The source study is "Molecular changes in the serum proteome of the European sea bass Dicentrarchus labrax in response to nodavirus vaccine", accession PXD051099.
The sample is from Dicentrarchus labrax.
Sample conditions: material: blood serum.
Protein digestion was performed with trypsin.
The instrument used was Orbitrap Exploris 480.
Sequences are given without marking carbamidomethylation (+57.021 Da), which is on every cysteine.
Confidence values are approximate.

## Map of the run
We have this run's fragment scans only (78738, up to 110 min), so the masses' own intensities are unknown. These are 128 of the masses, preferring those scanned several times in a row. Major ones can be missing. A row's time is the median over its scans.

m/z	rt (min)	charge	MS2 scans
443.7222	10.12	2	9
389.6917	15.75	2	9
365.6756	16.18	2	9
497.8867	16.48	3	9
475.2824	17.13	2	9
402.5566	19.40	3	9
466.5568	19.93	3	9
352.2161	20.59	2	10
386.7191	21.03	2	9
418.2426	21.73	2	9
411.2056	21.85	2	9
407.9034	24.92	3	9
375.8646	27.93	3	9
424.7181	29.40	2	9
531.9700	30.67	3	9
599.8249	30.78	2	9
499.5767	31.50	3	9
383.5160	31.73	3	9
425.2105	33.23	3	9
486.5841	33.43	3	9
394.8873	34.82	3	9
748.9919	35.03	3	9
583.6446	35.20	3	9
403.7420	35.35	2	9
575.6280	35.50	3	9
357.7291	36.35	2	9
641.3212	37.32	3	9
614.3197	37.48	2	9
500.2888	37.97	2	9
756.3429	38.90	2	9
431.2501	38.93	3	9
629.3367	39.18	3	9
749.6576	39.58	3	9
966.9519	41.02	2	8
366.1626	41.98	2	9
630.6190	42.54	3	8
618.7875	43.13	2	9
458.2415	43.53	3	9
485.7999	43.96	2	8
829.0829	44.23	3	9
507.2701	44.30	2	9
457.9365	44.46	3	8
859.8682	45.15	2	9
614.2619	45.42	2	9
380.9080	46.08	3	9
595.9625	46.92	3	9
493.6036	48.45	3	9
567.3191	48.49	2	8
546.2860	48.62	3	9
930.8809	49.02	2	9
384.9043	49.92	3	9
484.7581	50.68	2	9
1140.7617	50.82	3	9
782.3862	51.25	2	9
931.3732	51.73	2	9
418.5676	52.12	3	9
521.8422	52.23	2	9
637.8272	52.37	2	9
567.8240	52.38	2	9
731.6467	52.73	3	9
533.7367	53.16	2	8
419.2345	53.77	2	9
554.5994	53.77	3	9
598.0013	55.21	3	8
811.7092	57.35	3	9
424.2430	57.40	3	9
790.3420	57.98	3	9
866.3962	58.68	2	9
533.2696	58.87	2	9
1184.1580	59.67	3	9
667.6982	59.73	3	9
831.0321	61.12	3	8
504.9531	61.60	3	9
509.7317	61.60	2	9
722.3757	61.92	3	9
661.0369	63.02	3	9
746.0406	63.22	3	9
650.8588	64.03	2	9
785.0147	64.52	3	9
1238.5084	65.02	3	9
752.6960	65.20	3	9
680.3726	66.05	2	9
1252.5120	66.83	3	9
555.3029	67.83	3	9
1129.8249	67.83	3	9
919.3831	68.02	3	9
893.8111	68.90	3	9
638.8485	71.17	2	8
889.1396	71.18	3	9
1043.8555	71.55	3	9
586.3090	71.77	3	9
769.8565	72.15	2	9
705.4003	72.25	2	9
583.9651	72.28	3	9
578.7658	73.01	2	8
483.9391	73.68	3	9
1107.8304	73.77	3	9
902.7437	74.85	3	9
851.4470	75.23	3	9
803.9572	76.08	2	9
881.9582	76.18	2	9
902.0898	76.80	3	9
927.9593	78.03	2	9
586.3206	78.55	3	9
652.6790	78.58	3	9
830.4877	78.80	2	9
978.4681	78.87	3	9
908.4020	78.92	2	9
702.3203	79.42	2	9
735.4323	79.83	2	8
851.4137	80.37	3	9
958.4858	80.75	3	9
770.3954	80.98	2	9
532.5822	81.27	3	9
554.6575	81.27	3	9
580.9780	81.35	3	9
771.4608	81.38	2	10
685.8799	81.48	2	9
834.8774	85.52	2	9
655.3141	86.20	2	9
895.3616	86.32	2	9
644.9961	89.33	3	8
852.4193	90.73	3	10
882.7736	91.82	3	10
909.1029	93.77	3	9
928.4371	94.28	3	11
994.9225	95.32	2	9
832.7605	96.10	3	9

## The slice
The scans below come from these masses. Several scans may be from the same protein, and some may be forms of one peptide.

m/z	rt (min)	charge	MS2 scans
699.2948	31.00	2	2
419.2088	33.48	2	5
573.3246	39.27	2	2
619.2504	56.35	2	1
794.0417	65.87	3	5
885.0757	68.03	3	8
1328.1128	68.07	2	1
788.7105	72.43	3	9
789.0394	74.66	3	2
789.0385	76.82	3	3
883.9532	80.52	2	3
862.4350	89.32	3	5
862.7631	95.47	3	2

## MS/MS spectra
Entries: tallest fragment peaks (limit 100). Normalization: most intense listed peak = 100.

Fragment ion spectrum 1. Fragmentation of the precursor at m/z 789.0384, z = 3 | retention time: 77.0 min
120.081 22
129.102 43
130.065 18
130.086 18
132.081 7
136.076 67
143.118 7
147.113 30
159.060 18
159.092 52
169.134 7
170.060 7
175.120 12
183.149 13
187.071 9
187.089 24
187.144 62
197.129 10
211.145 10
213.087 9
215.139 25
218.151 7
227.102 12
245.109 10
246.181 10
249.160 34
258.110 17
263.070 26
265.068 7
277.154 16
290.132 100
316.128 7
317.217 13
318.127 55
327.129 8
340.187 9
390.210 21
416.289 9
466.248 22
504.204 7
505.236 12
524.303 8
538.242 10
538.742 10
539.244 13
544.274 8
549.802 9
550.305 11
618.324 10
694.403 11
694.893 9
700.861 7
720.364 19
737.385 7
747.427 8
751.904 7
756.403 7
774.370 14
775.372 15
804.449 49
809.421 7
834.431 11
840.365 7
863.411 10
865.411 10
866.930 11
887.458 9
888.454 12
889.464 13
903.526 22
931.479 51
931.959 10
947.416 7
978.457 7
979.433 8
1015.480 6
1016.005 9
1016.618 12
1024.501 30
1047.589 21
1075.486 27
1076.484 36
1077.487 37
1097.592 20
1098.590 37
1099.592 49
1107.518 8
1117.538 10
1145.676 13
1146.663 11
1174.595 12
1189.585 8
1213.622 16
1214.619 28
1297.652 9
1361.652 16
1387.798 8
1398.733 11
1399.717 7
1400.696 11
Peptide candidates: {"MWWEDDN(deam)NKELVGTTEVAVK": "50%", "MWWEDDNN(deam)KELVGTTEVAVK": "45%"}
The doubt is over which residue is modified.
Source protein: Ig-like domain-containing protein (A0A8C4IS96)
Peak labels for the leading candidate:
ion	m/z
y1-H2O	129.102
y1-NH3	130.086
y1	147.113
immonium W	159.092
y2	246.181
a2	290.132
y3	317.217
b2	318.127
y4	416.289
b3	504.204
y13^2	694.403
y7	747.427
y14^2	751.904
y8	804.449
y15^2	809.421
y16^2	866.930
y9	903.526
y18-H2O^2	1015.480
y10	1016.618
y18^2	1024.501
y19^2	1117.538
y13	1387.798

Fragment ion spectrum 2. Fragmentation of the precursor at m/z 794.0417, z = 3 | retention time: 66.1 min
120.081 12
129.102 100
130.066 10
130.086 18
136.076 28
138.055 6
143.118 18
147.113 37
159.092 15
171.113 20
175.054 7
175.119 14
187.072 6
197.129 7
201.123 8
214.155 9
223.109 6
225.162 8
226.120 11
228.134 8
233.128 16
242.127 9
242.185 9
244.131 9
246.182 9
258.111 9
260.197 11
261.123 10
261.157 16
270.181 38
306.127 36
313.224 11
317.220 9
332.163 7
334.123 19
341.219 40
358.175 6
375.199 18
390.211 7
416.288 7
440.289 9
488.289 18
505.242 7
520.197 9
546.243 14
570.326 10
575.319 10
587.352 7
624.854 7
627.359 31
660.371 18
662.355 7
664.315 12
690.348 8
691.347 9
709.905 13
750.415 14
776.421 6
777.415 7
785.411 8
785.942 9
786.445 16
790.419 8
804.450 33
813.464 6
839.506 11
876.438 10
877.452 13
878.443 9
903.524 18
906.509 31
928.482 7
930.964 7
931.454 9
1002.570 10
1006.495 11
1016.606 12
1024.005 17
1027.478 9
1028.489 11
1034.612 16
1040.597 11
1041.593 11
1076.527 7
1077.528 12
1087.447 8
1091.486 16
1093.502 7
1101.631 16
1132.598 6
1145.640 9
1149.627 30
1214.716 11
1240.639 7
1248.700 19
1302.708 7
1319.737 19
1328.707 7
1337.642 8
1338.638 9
Peptide candidates: {"M(ox)WWEDDNNKELVGTTEVAVK": "98%"}
Source protein: Ig-like domain-containing protein (A0A8C4IS96)
Peak labels:
ion	m/z
y1-H2O	129.102
y1-NH3	130.086
y1	147.113
immonium W	159.092
y2	246.182
a2	306.127
y3	317.220
b2	334.123
y4	416.288
b3	520.197
y8-H2O	786.445
y8	804.450
y9	903.524
y17^2	930.964
y10	1016.606
y18^2	1024.005
y11	1145.640

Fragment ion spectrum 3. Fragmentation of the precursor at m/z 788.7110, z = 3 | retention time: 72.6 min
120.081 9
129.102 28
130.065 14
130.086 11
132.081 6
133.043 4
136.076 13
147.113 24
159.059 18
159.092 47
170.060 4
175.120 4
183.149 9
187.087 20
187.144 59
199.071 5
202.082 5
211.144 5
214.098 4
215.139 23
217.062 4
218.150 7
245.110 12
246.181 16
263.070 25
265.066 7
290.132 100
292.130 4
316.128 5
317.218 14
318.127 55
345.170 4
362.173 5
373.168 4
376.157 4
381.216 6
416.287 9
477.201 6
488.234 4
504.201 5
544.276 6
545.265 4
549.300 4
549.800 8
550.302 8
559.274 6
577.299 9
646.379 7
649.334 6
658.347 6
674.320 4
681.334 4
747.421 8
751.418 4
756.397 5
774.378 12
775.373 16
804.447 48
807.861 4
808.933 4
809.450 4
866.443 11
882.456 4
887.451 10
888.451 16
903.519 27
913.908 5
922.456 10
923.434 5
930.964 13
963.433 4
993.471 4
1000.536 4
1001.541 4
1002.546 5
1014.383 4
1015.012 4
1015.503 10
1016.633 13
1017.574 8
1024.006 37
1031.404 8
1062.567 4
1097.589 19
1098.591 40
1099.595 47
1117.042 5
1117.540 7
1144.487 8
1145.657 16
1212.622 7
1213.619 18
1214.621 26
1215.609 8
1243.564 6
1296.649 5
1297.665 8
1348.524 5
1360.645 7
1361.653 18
Compared with scan 2, the neutral mass is about 15.99 Da lighter. Shared peaks include that scan's y1, y2, y3, y4, y8, y9, y17^2 and y18^2. Moved by the same mass: that scan's b2 to 318.127, b3 to 504.201.
Peptide candidates: {"MWWEDDNNKELVGTTEVAVK": "99%"}
Source protein: Ig-like domain-containing protein (A0A8C4IS96)
Peak labels:
ion	m/z
y1-H2O	129.102
y1-NH3	130.086
y1	147.113
immonium W	159.092
y2	246.181
a2	290.132
y3	317.218
b2	318.127
y4	416.287
b3	504.201
y6	646.379
y7	747.421
y14^2	751.418
y8	804.447
y15^2	808.933
y16^2	866.443
y9	903.519
y17-NH3^2	922.456
y17^2	930.964
y18^2	1024.006
y19^2	1117.042
y19^2 iso1	1117.540
b10	1348.524
Probable co-eluting peptide: TLM(ox)DPIITEYYAK [z=2] - b2 215.139, y2 218.150, b3 362.173, y3 381.216, b4 477.201, y4 544.276, y7 887.451, y8 1000.536, y9 1097.589, y10 1212.622

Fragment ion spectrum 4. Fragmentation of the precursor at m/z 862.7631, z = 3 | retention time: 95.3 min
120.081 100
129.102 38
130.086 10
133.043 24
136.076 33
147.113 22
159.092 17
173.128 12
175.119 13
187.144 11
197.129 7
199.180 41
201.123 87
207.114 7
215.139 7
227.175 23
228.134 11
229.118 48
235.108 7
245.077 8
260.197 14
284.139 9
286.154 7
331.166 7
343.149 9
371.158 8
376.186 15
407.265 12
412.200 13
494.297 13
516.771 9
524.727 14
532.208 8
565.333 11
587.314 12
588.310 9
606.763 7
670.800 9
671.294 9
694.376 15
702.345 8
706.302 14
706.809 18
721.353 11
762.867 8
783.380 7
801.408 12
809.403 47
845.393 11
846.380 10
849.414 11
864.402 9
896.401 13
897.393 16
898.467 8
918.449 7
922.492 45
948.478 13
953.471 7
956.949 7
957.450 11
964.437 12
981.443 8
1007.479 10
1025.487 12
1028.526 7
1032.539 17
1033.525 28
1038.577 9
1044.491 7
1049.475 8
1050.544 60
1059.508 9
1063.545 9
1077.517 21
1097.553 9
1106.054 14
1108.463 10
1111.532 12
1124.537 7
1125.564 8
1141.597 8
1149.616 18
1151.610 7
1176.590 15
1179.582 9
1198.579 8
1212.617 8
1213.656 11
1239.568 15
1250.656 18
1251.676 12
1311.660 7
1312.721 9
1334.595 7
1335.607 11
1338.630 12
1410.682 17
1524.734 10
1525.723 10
Peptide candidates: {"DLFSN(deam)NKGSLVCTVQIDEASFIK": "50%", "DLFSNN(deam)KGSLVCTVQIDEASFIK": "40%"}
The doubt is over which residue is modified.
Source protein: Ig-like domain-containing protein (A0A8C4IS96)
Peak labels for the leading candidate:
ion	m/z
immonium F	120.081
y1-H2O	129.102
y1-NH3	130.086
immonium C(cam)	133.043
y1	147.113
a2	201.123
int FS-CO	207.114
int VQ	228.134
b2	229.118
int FS	235.108
int DE	245.077
y2	260.197
b3	376.186
y3	407.265
y4	494.297
y9-H2O^2	516.771
y5	565.333
y6	694.376
y7	809.403
y8	922.492
b9	964.437
y9-H2O	1032.539
y9-NH3	1033.525
y9	1050.544
b10-H2O	1059.508
b10	1077.517
y20^2	1106.054
y10	1149.616
b11	1176.590
y21^2	1179.582
y11	1250.656
y12	1410.682

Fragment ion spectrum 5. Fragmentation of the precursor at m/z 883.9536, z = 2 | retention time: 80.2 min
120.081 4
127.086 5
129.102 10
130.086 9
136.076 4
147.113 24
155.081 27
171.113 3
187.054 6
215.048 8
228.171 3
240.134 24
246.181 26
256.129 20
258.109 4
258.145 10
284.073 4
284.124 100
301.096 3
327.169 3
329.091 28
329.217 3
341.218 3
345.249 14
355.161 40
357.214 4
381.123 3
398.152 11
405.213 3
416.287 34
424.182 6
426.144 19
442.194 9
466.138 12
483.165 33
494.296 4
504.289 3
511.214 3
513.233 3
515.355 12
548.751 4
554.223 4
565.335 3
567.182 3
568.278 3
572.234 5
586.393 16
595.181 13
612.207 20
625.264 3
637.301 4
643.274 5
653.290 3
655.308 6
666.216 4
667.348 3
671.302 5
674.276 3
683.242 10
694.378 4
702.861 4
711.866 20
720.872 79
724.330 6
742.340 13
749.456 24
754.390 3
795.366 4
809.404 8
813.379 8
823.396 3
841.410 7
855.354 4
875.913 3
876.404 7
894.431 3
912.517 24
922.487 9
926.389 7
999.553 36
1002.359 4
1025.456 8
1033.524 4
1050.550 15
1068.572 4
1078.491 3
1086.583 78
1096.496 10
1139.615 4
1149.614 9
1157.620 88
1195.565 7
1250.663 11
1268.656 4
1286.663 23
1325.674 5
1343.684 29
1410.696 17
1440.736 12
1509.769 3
Peptide candidates: {"GSLVCTVQIDEASFIK": "90%"}
Source protein: Ig-like domain-containing protein (A0A8C4IS96)
Peak labels:
ion	m/z
immonium F	120.081
y1-H2O	129.102
y1-NH3	130.086
y1	147.113
b3-H2O	240.134
b3	258.145
a4	329.217
b4	357.214
y4	494.296
y5	565.335
y6	694.378
y7	809.404
y8	922.487
y9-NH3	1033.524
y9	1050.550
y10	1149.614
y11	1250.663
y12	1410.696
y13	1509.769

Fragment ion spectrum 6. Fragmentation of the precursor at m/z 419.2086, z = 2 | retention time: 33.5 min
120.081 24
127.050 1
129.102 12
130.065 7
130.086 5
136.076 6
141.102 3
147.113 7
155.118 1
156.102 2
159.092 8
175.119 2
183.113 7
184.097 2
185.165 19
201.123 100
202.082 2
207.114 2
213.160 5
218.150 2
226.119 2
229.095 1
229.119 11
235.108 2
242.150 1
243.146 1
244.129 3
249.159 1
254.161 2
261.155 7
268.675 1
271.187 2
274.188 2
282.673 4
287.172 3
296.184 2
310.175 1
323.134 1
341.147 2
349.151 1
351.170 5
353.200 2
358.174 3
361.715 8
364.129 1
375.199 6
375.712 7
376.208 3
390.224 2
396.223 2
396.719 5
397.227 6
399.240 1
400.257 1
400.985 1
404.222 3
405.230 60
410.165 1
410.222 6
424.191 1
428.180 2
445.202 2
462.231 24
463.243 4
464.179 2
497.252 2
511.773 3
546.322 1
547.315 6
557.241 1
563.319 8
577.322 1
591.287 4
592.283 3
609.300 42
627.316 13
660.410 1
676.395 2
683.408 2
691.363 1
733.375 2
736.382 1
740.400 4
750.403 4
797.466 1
Peptide candidates: {"DLFSNNK": "99%"}
Source protein: Ig-like domain-containing protein (A0A8C4IS96)
Peak labels:
ion	m/z
immonium F	120.081
y1-H2O	129.102
y1-NH3	130.086
y1	147.113
a2	201.123
int SN	202.082
int FS-CO	207.114
int NN	229.095
b2	229.119
int FS	235.108
y2-H2O	243.146
y2-NH3	244.129
y2	261.155
int FSN	349.151
b3-H2O	358.174
y3	375.199
y4	462.231
y5-H2O	591.287
y5	609.300

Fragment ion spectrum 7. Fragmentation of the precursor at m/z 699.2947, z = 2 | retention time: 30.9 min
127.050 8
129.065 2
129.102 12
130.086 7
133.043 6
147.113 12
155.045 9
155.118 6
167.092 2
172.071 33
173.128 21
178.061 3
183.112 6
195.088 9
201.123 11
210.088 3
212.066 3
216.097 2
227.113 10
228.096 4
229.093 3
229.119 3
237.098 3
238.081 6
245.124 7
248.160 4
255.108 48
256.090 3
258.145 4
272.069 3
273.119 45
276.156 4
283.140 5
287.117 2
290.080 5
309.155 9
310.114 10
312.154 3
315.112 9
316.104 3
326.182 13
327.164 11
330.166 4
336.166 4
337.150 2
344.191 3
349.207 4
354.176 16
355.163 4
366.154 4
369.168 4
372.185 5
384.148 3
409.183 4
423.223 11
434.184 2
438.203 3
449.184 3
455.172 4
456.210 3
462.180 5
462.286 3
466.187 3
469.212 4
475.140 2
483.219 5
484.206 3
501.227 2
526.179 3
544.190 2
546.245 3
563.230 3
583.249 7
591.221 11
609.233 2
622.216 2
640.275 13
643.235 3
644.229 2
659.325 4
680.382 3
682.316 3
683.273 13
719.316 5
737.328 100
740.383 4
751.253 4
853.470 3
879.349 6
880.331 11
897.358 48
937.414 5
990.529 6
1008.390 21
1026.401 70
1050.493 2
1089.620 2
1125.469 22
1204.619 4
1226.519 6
Peptide candidates: {"GNTVECPGCFEK": "99%"}
Source protein: Ig-like domain-containing protein (A0A8C4IS96)
Peak labels:
ion	m/z
y1-H2O	129.102
y1-NH3	130.086
immonium C(cam)	133.043
y1	147.113
b2-NH3	155.045
b2	172.071
int TV-CO	173.128
int TV-H2O	183.112
int TV	201.123
int NT	216.097
int VE	229.119
a3	245.124
b3-H2O	255.108
b3-NH3	256.090
y2-H2O	258.145
int EC-H2O	272.069
b3	273.119
y2	276.156
int EC	290.080
int TVE-H2O	312.154
int CPG	315.112
int TVE	330.166
a4	344.191
b4-H2O	354.176
b4-NH3	355.163
y6^2	369.168
b4	372.185
y3	423.223
y7^2	449.184
int PGCF	462.180
int CPGC	475.140
b5-H2O	483.219
b5-NH3	484.206
b5	501.227
y4	583.249
int PGCFE	591.221
y5	640.275
b6-NH3	644.229
y6-H2O	719.316
y6	737.328
y7-H2O	879.349
y7-NH3	880.331
y7	897.358
y8-H2O	1008.390
y8	1026.401
y9	1125.469
y10	1226.519

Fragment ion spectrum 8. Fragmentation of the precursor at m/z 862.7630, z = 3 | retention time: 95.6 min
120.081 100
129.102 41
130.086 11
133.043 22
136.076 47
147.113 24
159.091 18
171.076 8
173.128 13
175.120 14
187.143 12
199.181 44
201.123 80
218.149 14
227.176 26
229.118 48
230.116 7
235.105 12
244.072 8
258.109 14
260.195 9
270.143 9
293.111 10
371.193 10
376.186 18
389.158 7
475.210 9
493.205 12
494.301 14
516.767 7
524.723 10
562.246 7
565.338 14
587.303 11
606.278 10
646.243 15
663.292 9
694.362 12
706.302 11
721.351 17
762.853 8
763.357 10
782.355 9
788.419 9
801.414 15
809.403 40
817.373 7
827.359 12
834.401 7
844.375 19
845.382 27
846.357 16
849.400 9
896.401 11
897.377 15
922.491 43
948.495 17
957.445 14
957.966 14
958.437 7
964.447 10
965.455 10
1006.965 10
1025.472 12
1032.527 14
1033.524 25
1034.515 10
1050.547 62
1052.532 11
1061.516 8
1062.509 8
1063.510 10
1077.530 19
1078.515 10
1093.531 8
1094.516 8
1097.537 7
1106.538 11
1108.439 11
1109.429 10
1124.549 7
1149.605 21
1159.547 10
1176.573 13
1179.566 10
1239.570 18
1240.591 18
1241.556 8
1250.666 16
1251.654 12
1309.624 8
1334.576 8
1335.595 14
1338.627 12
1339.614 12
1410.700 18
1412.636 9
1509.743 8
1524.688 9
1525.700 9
Peptide candidates: {"DLFSN(deam)NKGSLVCTVQIDEASFIK": "40%", "DLFSNN(deam)KGSLVCTVQIDEASFIK": "35%"}
The doubt is over which residue is modified.
Source protein: Ig-like domain-containing protein (A0A8C4IS96), if the peptide is right
Peak labels for the leading candidate:
ion	m/z
immonium F	120.081
y1-H2O	129.102
y1-NH3	130.086
immonium C(cam)	133.043
y1	147.113
a2	201.123
b2	229.118
y2	260.195
b3	376.186
y4	494.301
y9-H2O^2	516.767
y5	565.338
y7	809.403
y8	922.491
b9	964.447
b9 iso1	965.455
y9-H2O	1032.527
y9-NH3	1033.524
y9	1050.547
b10	1077.530
y20-NH3^2	1097.537
y10	1149.605
b11-NH3	1159.547
b11	1176.573
y21^2	1179.566
y11	1250.666
y12	1410.700
y13	1509.743

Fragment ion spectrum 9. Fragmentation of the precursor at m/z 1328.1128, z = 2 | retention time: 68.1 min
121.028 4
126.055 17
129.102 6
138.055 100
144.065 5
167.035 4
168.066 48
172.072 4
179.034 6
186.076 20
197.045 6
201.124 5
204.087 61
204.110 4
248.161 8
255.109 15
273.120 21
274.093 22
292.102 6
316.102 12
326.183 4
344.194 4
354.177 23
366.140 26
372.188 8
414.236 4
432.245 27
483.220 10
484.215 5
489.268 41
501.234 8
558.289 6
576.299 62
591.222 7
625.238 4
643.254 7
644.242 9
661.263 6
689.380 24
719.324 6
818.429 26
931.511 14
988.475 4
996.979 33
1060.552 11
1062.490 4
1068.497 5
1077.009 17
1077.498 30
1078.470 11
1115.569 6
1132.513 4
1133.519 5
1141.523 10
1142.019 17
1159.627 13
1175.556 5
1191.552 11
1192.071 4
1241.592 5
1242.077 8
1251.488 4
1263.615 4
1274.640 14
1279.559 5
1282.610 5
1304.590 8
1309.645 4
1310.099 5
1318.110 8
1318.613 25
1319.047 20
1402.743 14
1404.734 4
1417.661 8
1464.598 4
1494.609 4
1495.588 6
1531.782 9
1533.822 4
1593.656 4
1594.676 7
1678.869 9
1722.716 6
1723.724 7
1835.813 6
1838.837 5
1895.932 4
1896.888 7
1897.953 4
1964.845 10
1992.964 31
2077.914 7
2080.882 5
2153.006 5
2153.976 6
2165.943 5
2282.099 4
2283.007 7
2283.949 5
Peptide candidates: {"GNTVECPGCFEKDVEIEISGPSTK via the M+2 peak": "99%"}
Source protein: Ig-like domain-containing protein (A0A8C4IS96)
Peak labels:
ion	m/z
y1-H2O	129.102
b2	172.072
int TV	201.124
y2	248.161
b3-H2O	255.109
b3	273.120
a4	344.194
b4-H2O	354.177
b4	372.188
y4-H2O	414.236
y4	432.245
b5-H2O	483.220
y5	489.268
b5	501.234
y6-H2O	558.289
y6	576.299
int PGCFE	591.222
b6-H2O	643.254
b6-NH3	644.242
b6	661.263
y7	689.380
int PGCFEK	719.324
y8	818.429
y9	931.511
y18-NH3^2	988.475
y18^2	996.979
y10	1060.552
y19-NH3^2	1068.497
y19^2	1077.009
y20-H2O^2	1132.513
y20^2	1141.523
y20^2 iso1	1142.019
y11	1159.627
y22^2	1241.592
b11	1251.488
y12	1274.640
p-H2O^2	1318.110
p-NH3^2	1318.613
y13	1402.743
b13	1494.609
y14	1531.782
b14	1593.656
y15	1678.869
b15	1722.716
b15 iso1	1723.724
b16	1835.813
y17	1895.932
b17	1964.845
y18	1992.964
b18	2077.914
y19	2153.006

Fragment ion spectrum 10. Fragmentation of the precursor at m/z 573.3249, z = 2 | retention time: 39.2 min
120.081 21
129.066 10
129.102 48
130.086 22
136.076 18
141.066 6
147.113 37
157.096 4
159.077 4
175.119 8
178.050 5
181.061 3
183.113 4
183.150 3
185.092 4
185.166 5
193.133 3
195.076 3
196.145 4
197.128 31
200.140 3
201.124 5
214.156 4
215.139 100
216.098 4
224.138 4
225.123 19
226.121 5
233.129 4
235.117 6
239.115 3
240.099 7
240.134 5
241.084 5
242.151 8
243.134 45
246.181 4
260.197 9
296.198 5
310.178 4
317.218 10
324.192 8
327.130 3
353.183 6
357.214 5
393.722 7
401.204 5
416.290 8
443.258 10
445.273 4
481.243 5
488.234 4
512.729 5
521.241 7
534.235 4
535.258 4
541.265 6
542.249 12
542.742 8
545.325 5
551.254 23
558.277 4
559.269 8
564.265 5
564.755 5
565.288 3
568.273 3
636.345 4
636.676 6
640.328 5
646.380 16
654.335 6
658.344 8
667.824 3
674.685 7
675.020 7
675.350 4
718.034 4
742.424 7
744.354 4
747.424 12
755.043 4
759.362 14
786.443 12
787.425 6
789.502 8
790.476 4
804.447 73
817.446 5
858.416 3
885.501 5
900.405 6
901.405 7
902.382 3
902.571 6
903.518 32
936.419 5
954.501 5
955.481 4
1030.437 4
Against scan 3, this peptide measures about 1218.48 Da lighter. The peaks in common include that scan's y1, y2, y3, y4, y6, y7, y8 and y9.
Peptide candidates: {"ELVGTTEVAVK": "99%"}
Source protein: Ig-like domain-containing protein (A0A8C4IS96)
Peak labels:
ion	m/z
y1-H2O	129.102
y1-NH3	130.086
int GT-H2O	141.066
y1	147.113
int VG	157.096
int GT	159.077
a2	215.139
b2-H2O	225.123
b2	243.134
y2	246.181
y3	317.218
b3-H2O	324.192
y8-H2O^2	393.722
int TEVA	401.204
y4	416.290
y9-H2O^2	443.258
y5	545.325
y6	646.380
y7	747.424
y8-H2O	786.443
y8-NH3	787.425
y8	804.447
y9-H2O	885.501
y9	903.518

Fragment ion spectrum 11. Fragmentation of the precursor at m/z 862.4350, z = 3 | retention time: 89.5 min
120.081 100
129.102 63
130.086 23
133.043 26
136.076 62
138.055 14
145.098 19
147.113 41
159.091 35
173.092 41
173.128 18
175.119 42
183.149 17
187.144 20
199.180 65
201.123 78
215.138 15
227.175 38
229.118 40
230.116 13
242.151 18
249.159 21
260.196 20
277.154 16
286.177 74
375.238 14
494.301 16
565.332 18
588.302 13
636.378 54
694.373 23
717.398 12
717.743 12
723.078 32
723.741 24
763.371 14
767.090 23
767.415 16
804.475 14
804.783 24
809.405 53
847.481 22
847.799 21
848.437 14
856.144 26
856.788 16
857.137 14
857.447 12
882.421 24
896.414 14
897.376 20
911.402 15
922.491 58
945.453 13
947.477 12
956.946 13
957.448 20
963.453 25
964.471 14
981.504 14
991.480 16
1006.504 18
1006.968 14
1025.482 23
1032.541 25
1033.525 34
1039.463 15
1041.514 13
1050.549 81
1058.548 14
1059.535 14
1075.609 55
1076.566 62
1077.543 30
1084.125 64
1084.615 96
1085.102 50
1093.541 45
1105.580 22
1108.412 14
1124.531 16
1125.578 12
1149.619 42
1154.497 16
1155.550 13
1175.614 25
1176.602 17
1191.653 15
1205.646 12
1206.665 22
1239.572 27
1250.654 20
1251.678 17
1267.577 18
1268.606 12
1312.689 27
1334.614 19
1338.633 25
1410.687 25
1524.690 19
Compared with scan 5, the neutral mass is about 818.39 Da heavier. Recurring here: that scan's y5, y6, y7, y8, y9, y10, y11 and y12. Shifted by that mass: that scan's b4 to 1175.614 (b11 here).
Peptide candidates: {"DLFSNNKGSLVCTVQIDEASFIK": "99%"}
Source protein: Ig-like domain-containing protein (A0A8C4IS96)
Peak labels:
ion	m/z
immonium F	120.081
y1-H2O	129.102
y1-NH3	130.086
immonium C(cam)	133.043
y1	147.113
a2	201.123
b2	229.118
y2	260.196
y4	494.301
y5	565.332
b11^2	588.302
y6	694.373
y7	809.405
y8	922.491
b9-H2O	945.453
b9	963.453
y9-H2O	1032.541
y9-NH3	1033.525
y9	1050.549
y20^2	1105.580
y10	1149.619
b11	1175.614
y11	1250.654
y12	1410.687

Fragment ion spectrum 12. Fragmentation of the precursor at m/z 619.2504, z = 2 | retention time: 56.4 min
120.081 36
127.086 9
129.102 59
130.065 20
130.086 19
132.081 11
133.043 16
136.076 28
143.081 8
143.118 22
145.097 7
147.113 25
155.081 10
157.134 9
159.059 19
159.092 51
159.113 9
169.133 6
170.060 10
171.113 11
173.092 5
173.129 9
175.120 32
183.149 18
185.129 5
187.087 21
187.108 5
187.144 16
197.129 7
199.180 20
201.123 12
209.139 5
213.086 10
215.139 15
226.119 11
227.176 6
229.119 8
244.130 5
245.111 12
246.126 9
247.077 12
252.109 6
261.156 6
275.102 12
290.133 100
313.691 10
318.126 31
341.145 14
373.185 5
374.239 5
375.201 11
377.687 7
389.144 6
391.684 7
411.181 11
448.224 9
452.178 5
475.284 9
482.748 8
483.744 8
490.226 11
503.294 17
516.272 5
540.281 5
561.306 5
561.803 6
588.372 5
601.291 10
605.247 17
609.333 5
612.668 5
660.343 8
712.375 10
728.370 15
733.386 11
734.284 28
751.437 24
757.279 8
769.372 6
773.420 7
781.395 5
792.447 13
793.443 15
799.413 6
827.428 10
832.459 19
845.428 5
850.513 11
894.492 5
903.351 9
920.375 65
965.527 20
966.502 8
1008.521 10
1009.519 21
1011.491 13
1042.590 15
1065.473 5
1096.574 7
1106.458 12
Peptide candidates: {"MWWEDDNNK": "99%"}
Source protein: Ig-like domain-containing protein (A0A8C4IS96)
Peak labels:
ion	m/z
y1-H2O	129.102
y1-NH3	130.086
y1	147.113
immonium W	159.092
y2-NH3	244.130
y2	261.156
a2	290.133
b2	318.126
y3	375.201
y7-NH3^2	452.178
y4	490.226
y5	605.247
y6	734.284
y7-NH3	903.351
y7	920.375
y8	1106.458
Probable co-eluting peptide: AAMDVYLTQVK [z=2] - b2 143.081, y3 374.239, y4 475.284, y5 588.372, y6 751.437, y8 965.527, y9 1096.574

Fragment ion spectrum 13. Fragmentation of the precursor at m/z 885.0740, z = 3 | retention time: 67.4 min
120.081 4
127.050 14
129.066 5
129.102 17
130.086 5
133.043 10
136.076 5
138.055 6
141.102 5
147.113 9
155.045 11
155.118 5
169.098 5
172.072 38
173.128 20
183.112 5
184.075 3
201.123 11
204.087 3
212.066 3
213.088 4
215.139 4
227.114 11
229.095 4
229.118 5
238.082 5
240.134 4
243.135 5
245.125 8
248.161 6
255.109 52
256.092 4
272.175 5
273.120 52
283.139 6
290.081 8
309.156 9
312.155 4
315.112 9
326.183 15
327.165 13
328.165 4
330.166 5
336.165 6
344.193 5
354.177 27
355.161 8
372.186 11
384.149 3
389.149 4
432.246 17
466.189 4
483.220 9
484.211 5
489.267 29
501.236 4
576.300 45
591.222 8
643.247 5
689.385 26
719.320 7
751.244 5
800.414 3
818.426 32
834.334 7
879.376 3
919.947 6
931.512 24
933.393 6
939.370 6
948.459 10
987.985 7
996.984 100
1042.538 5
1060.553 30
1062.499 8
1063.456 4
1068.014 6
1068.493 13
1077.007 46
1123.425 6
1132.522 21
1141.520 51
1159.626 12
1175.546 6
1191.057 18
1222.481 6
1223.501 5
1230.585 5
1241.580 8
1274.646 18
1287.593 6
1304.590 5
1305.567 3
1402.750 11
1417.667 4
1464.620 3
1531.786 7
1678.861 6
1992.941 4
Relative to scan 7, the neutral mass is about 1255.63 Da heavier. The peaks in common include scan 7's b2, b3, b4, b5 and y1. Shifted by that mass, divided by the ion's charge: that scan's y2 to 1531.786 (y14 here), y3 to 1678.861 (y15 here), y6^2 to 996.984 (y18^2 here), y7^2 to 1077.007 (y19^2 here).
Peptide candidates: {"GNTVECPGCFEKDVEIEISGPSTK": "99%"}
Source protein: Ig-like domain-containing protein (A0A8C4IS96)
Peak labels:
ion	m/z
immonium F	120.081
y1-H2O	129.102
y1-NH3	130.086
immonium C(cam)	133.043
y1	147.113
b2-NH3	155.045
b2	172.072
int TV-CO	173.128
int TV-H2O	183.112
int TV	201.123
int EI-CO	215.139
int VE	229.118
int EI	243.135
a3	245.125
y2	248.161
b3-H2O	255.109
b3-NH3	256.092
b3	273.120
int EC	290.081
int TVE-H2O	312.155
int CPG	315.112
int TVE	330.166
a4	344.193
b4-H2O	354.177
b4-NH3	355.161
b4	372.186
int VEC	389.149
y4	432.246
b5-H2O	483.220
y5	489.267
b5	501.236
y6	576.300
int PGCFE	591.222
b6-H2O	643.247
y7	689.385
int PGCFEK	719.320
y8-H2O	800.414
y8	818.426
y16^2	919.947
y9	931.512
y17^2	948.459
y18-H2O^2	987.985
y18^2	996.984
y10-H2O	1042.538
y10	1060.553
y19-NH3^2	1068.493
y19^2	1077.007
y20-H2O^2	1132.522
y20^2	1141.520
y11	1159.626
y21^2	1191.057
y22^2	1241.580
y12	1274.646
y13	1402.750
y14	1531.786
y15	1678.861

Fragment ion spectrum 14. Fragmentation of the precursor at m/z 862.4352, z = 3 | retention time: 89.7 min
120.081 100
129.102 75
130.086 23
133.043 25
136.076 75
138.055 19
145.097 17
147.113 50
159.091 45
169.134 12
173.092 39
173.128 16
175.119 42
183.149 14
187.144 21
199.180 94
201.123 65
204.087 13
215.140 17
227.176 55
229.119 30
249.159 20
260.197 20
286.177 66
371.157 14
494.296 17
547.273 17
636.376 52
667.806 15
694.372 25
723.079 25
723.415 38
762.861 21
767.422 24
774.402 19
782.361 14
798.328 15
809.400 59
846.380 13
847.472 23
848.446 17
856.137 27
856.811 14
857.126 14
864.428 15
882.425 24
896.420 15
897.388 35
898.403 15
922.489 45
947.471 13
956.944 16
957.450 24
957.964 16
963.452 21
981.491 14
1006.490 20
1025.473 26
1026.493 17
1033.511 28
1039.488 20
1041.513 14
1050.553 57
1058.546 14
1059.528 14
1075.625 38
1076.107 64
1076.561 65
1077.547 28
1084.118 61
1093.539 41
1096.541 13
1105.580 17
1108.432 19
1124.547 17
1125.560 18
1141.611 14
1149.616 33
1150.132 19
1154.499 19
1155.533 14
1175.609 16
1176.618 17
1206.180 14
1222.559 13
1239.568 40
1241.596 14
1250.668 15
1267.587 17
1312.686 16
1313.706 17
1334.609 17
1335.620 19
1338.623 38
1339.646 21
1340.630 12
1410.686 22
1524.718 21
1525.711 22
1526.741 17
Same precursor as scan 11 and at about the same time. Recurring here: scan 11's y6, y7, y8, y9, y10, y11, y12 and y20^2.
Peptide candidates: {"DLFSNNKGSLVCTVQIDEASFIK": "99%"}
Source protein: Ig-like domain-containing protein (A0A8C4IS96)
Peak labels:
ion	m/z
immonium F	120.081
y1-H2O	129.102
y1-NH3	130.086
immonium C(cam)	133.043
y1	147.113
a2	201.123
b2	229.119
y2	260.197
y4	494.296
y6	694.372
y7	809.400
y8	922.489
b9	963.452
y9-NH3	1033.511
y9	1050.553
b10-H2O	1058.546
b10-NH3	1059.528
y20-H2O^2	1096.541
y20^2	1105.580
y10	1149.616
b11	1175.609
b11 iso1	1176.618
y11	1250.668
b12	1335.620
y12	1410.686

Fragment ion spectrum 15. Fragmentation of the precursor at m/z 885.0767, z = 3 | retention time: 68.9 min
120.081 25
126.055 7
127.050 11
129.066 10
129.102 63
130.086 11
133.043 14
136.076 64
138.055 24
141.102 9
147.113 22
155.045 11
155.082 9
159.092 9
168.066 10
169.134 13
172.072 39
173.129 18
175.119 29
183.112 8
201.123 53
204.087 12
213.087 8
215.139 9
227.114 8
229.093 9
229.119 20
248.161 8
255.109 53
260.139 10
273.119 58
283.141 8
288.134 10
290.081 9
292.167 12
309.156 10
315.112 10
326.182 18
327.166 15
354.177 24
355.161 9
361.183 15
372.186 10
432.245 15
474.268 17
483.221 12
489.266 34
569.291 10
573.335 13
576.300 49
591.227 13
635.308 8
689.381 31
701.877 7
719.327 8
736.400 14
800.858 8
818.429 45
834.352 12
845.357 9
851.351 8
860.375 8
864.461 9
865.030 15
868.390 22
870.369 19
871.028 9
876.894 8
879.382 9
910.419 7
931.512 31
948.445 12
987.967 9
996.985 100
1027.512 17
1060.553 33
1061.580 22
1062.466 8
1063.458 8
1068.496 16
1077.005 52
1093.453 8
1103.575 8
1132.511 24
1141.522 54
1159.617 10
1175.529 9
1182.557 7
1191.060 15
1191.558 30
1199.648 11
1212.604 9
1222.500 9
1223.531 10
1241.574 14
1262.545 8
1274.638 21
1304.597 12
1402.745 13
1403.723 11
The same precursor as scan 13. The peaks in common include scan 13's y12, y13, y17^2, y18^2, y19^2, y20^2, y21^2 and y22^2.
Peptide candidates: {"GNTVECPGCFEKDVEIEISGPSTK": "99%"}
Source protein: Ig-like domain-containing protein (A0A8C4IS96)
Peak labels:
ion	m/z
immonium F	120.081
y1-H2O	129.102
y1-NH3	130.086
immonium C(cam)	133.043
y1	147.113
b2-NH3	155.045
int PG	155.082
y3-H2O^2	159.092
b2	172.072
int TV-CO	173.129
int TV-H2O	183.112
int TV	201.123
int VE	229.119
y2	248.161
b3-H2O	255.109
b3	273.119
int EC	290.081
int CPG	315.112
b4-H2O	354.177
b4-NH3	355.161
b4	372.186
y4	432.245
b5-H2O	483.221
y5	489.266
y6	576.300
int PGCFE	591.227
y7	689.381
y13^2	701.877
y8	818.429
y9	931.512
y17^2	948.445
y18-H2O^2	987.967
y18^2	996.985
y10	1060.553
y19-NH3^2	1068.496
y19^2	1077.005
y20-H2O^2	1132.511
y20^2	1141.522
y11	1159.617
y21-NH3^2	1182.557
y21^2	1191.060
y21^2 iso1	1191.558
y22^2	1241.574
y12	1274.638
y13	1402.745

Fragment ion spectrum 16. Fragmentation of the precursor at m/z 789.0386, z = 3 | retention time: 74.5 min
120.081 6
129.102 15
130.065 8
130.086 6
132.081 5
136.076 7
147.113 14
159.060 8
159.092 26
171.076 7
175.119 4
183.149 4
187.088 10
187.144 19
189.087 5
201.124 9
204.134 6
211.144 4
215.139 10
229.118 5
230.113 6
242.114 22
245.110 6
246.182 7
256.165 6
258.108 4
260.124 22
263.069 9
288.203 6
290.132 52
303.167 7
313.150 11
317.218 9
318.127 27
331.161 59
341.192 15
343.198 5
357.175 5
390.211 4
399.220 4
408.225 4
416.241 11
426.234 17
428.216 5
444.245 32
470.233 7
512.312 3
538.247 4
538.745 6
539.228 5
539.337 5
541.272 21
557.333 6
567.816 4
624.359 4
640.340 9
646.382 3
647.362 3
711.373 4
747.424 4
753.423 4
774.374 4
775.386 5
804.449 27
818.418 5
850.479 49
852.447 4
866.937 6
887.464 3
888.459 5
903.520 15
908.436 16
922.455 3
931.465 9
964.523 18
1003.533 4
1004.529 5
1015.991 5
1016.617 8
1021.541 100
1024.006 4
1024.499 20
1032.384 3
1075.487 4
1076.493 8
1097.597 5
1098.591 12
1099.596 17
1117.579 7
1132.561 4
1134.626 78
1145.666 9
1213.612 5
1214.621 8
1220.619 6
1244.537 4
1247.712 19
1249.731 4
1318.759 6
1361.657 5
Compared with scan 3, the neutral mass is about 0.98 Da heavier. Shared peaks include that scan's b2, y1, y2, y3, y6, y7, y8 and y9. Shifted by that mass, divided by the ion's charge: that scan's y16^2 to 866.937, y17^2 to 931.465, y18^2 to 1024.499.
Peptide candidates: {"MWWEDDNN(deam)KELVGTTEVAVK": "55%", "MWWEDDN(deam)NKELVGTTEVAVK": "40%"}
The doubt is over which residue is modified.
Source protein: Ig-like domain-containing protein (A0A8C4IS96)
Peak labels for the leading candidate:
ion	m/z
y1-H2O	129.102
y1-NH3	130.086
y1	147.113
immonium W	159.092
int GTT-H2O	242.114
y2	246.182
int GTT	260.124
a2	290.132
y3	317.218
b2	318.127
y6	646.382
y7	747.424
y8	804.449
y16^2	866.937
y9	903.520
y17-H2O^2	922.455
y17^2	931.465
y18-NH3^2	1015.991
y10	1016.617
y18^2	1024.499

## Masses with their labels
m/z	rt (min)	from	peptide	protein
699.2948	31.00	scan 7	GNTVECPGCFEK	Ig-like domain-containing protein (A0A8C4IS96)
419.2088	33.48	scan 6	DLFSNNK	Ig-like domain-containing protein (A0A8C4IS96)
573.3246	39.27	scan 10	ELVGTTEVAVK	Ig-like domain-containing protein (A0A8C4IS96)
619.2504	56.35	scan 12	MWWEDDNNK	Ig-like domain-containing protein (A0A8C4IS96)
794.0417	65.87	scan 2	M(ox)WWEDDNNKELVGTTEVAVK	Ig-like domain-containing protein (A0A8C4IS96)
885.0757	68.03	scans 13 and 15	GNTVECPGCFEKDVEIEISGPSTK	Ig-like domain-containing protein (A0A8C4IS96)
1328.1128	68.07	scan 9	GNTVECPGCFEKDVEIEISGPSTK via the M+2 peak	Ig-like domain-containing protein (A0A8C4IS96)
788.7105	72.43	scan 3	MWWEDDNNKELVGTTEVAVK	Ig-like domain-containing protein (A0A8C4IS96)
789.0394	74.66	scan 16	MWWEDDNN(deam)KELVGTTEVAVK (site uncertain)	Ig-like domain-containing protein (A0A8C4IS96)
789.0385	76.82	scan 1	MWWEDDN(deam)NKELVGTTEVAVK (site uncertain)	Ig-like domain-containing protein (A0A8C4IS96)
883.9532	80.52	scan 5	GSLVCTVQIDEASFIK	Ig-like domain-containing protein (A0A8C4IS96)
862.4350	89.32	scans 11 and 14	DLFSNNKGSLVCTVQIDEASFIK	Ig-like domain-containing protein (A0A8C4IS96)
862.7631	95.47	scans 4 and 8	DLFSN(deam)NKGSLVCTVQIDEASFIK (site uncertain)	Ig-like domain-containing protein (A0A8C4IS96)

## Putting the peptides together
- Scans 1, 2, 3, 4, 5, 6, 7, 9, 10, 11, 12, 13, 14, 15 and 16: 8 peptides of Ig-like domain-containing protein (A0A8C4IS96). These scans cover residues 341-407 of its 497 residues. Scan 8 may belong here too.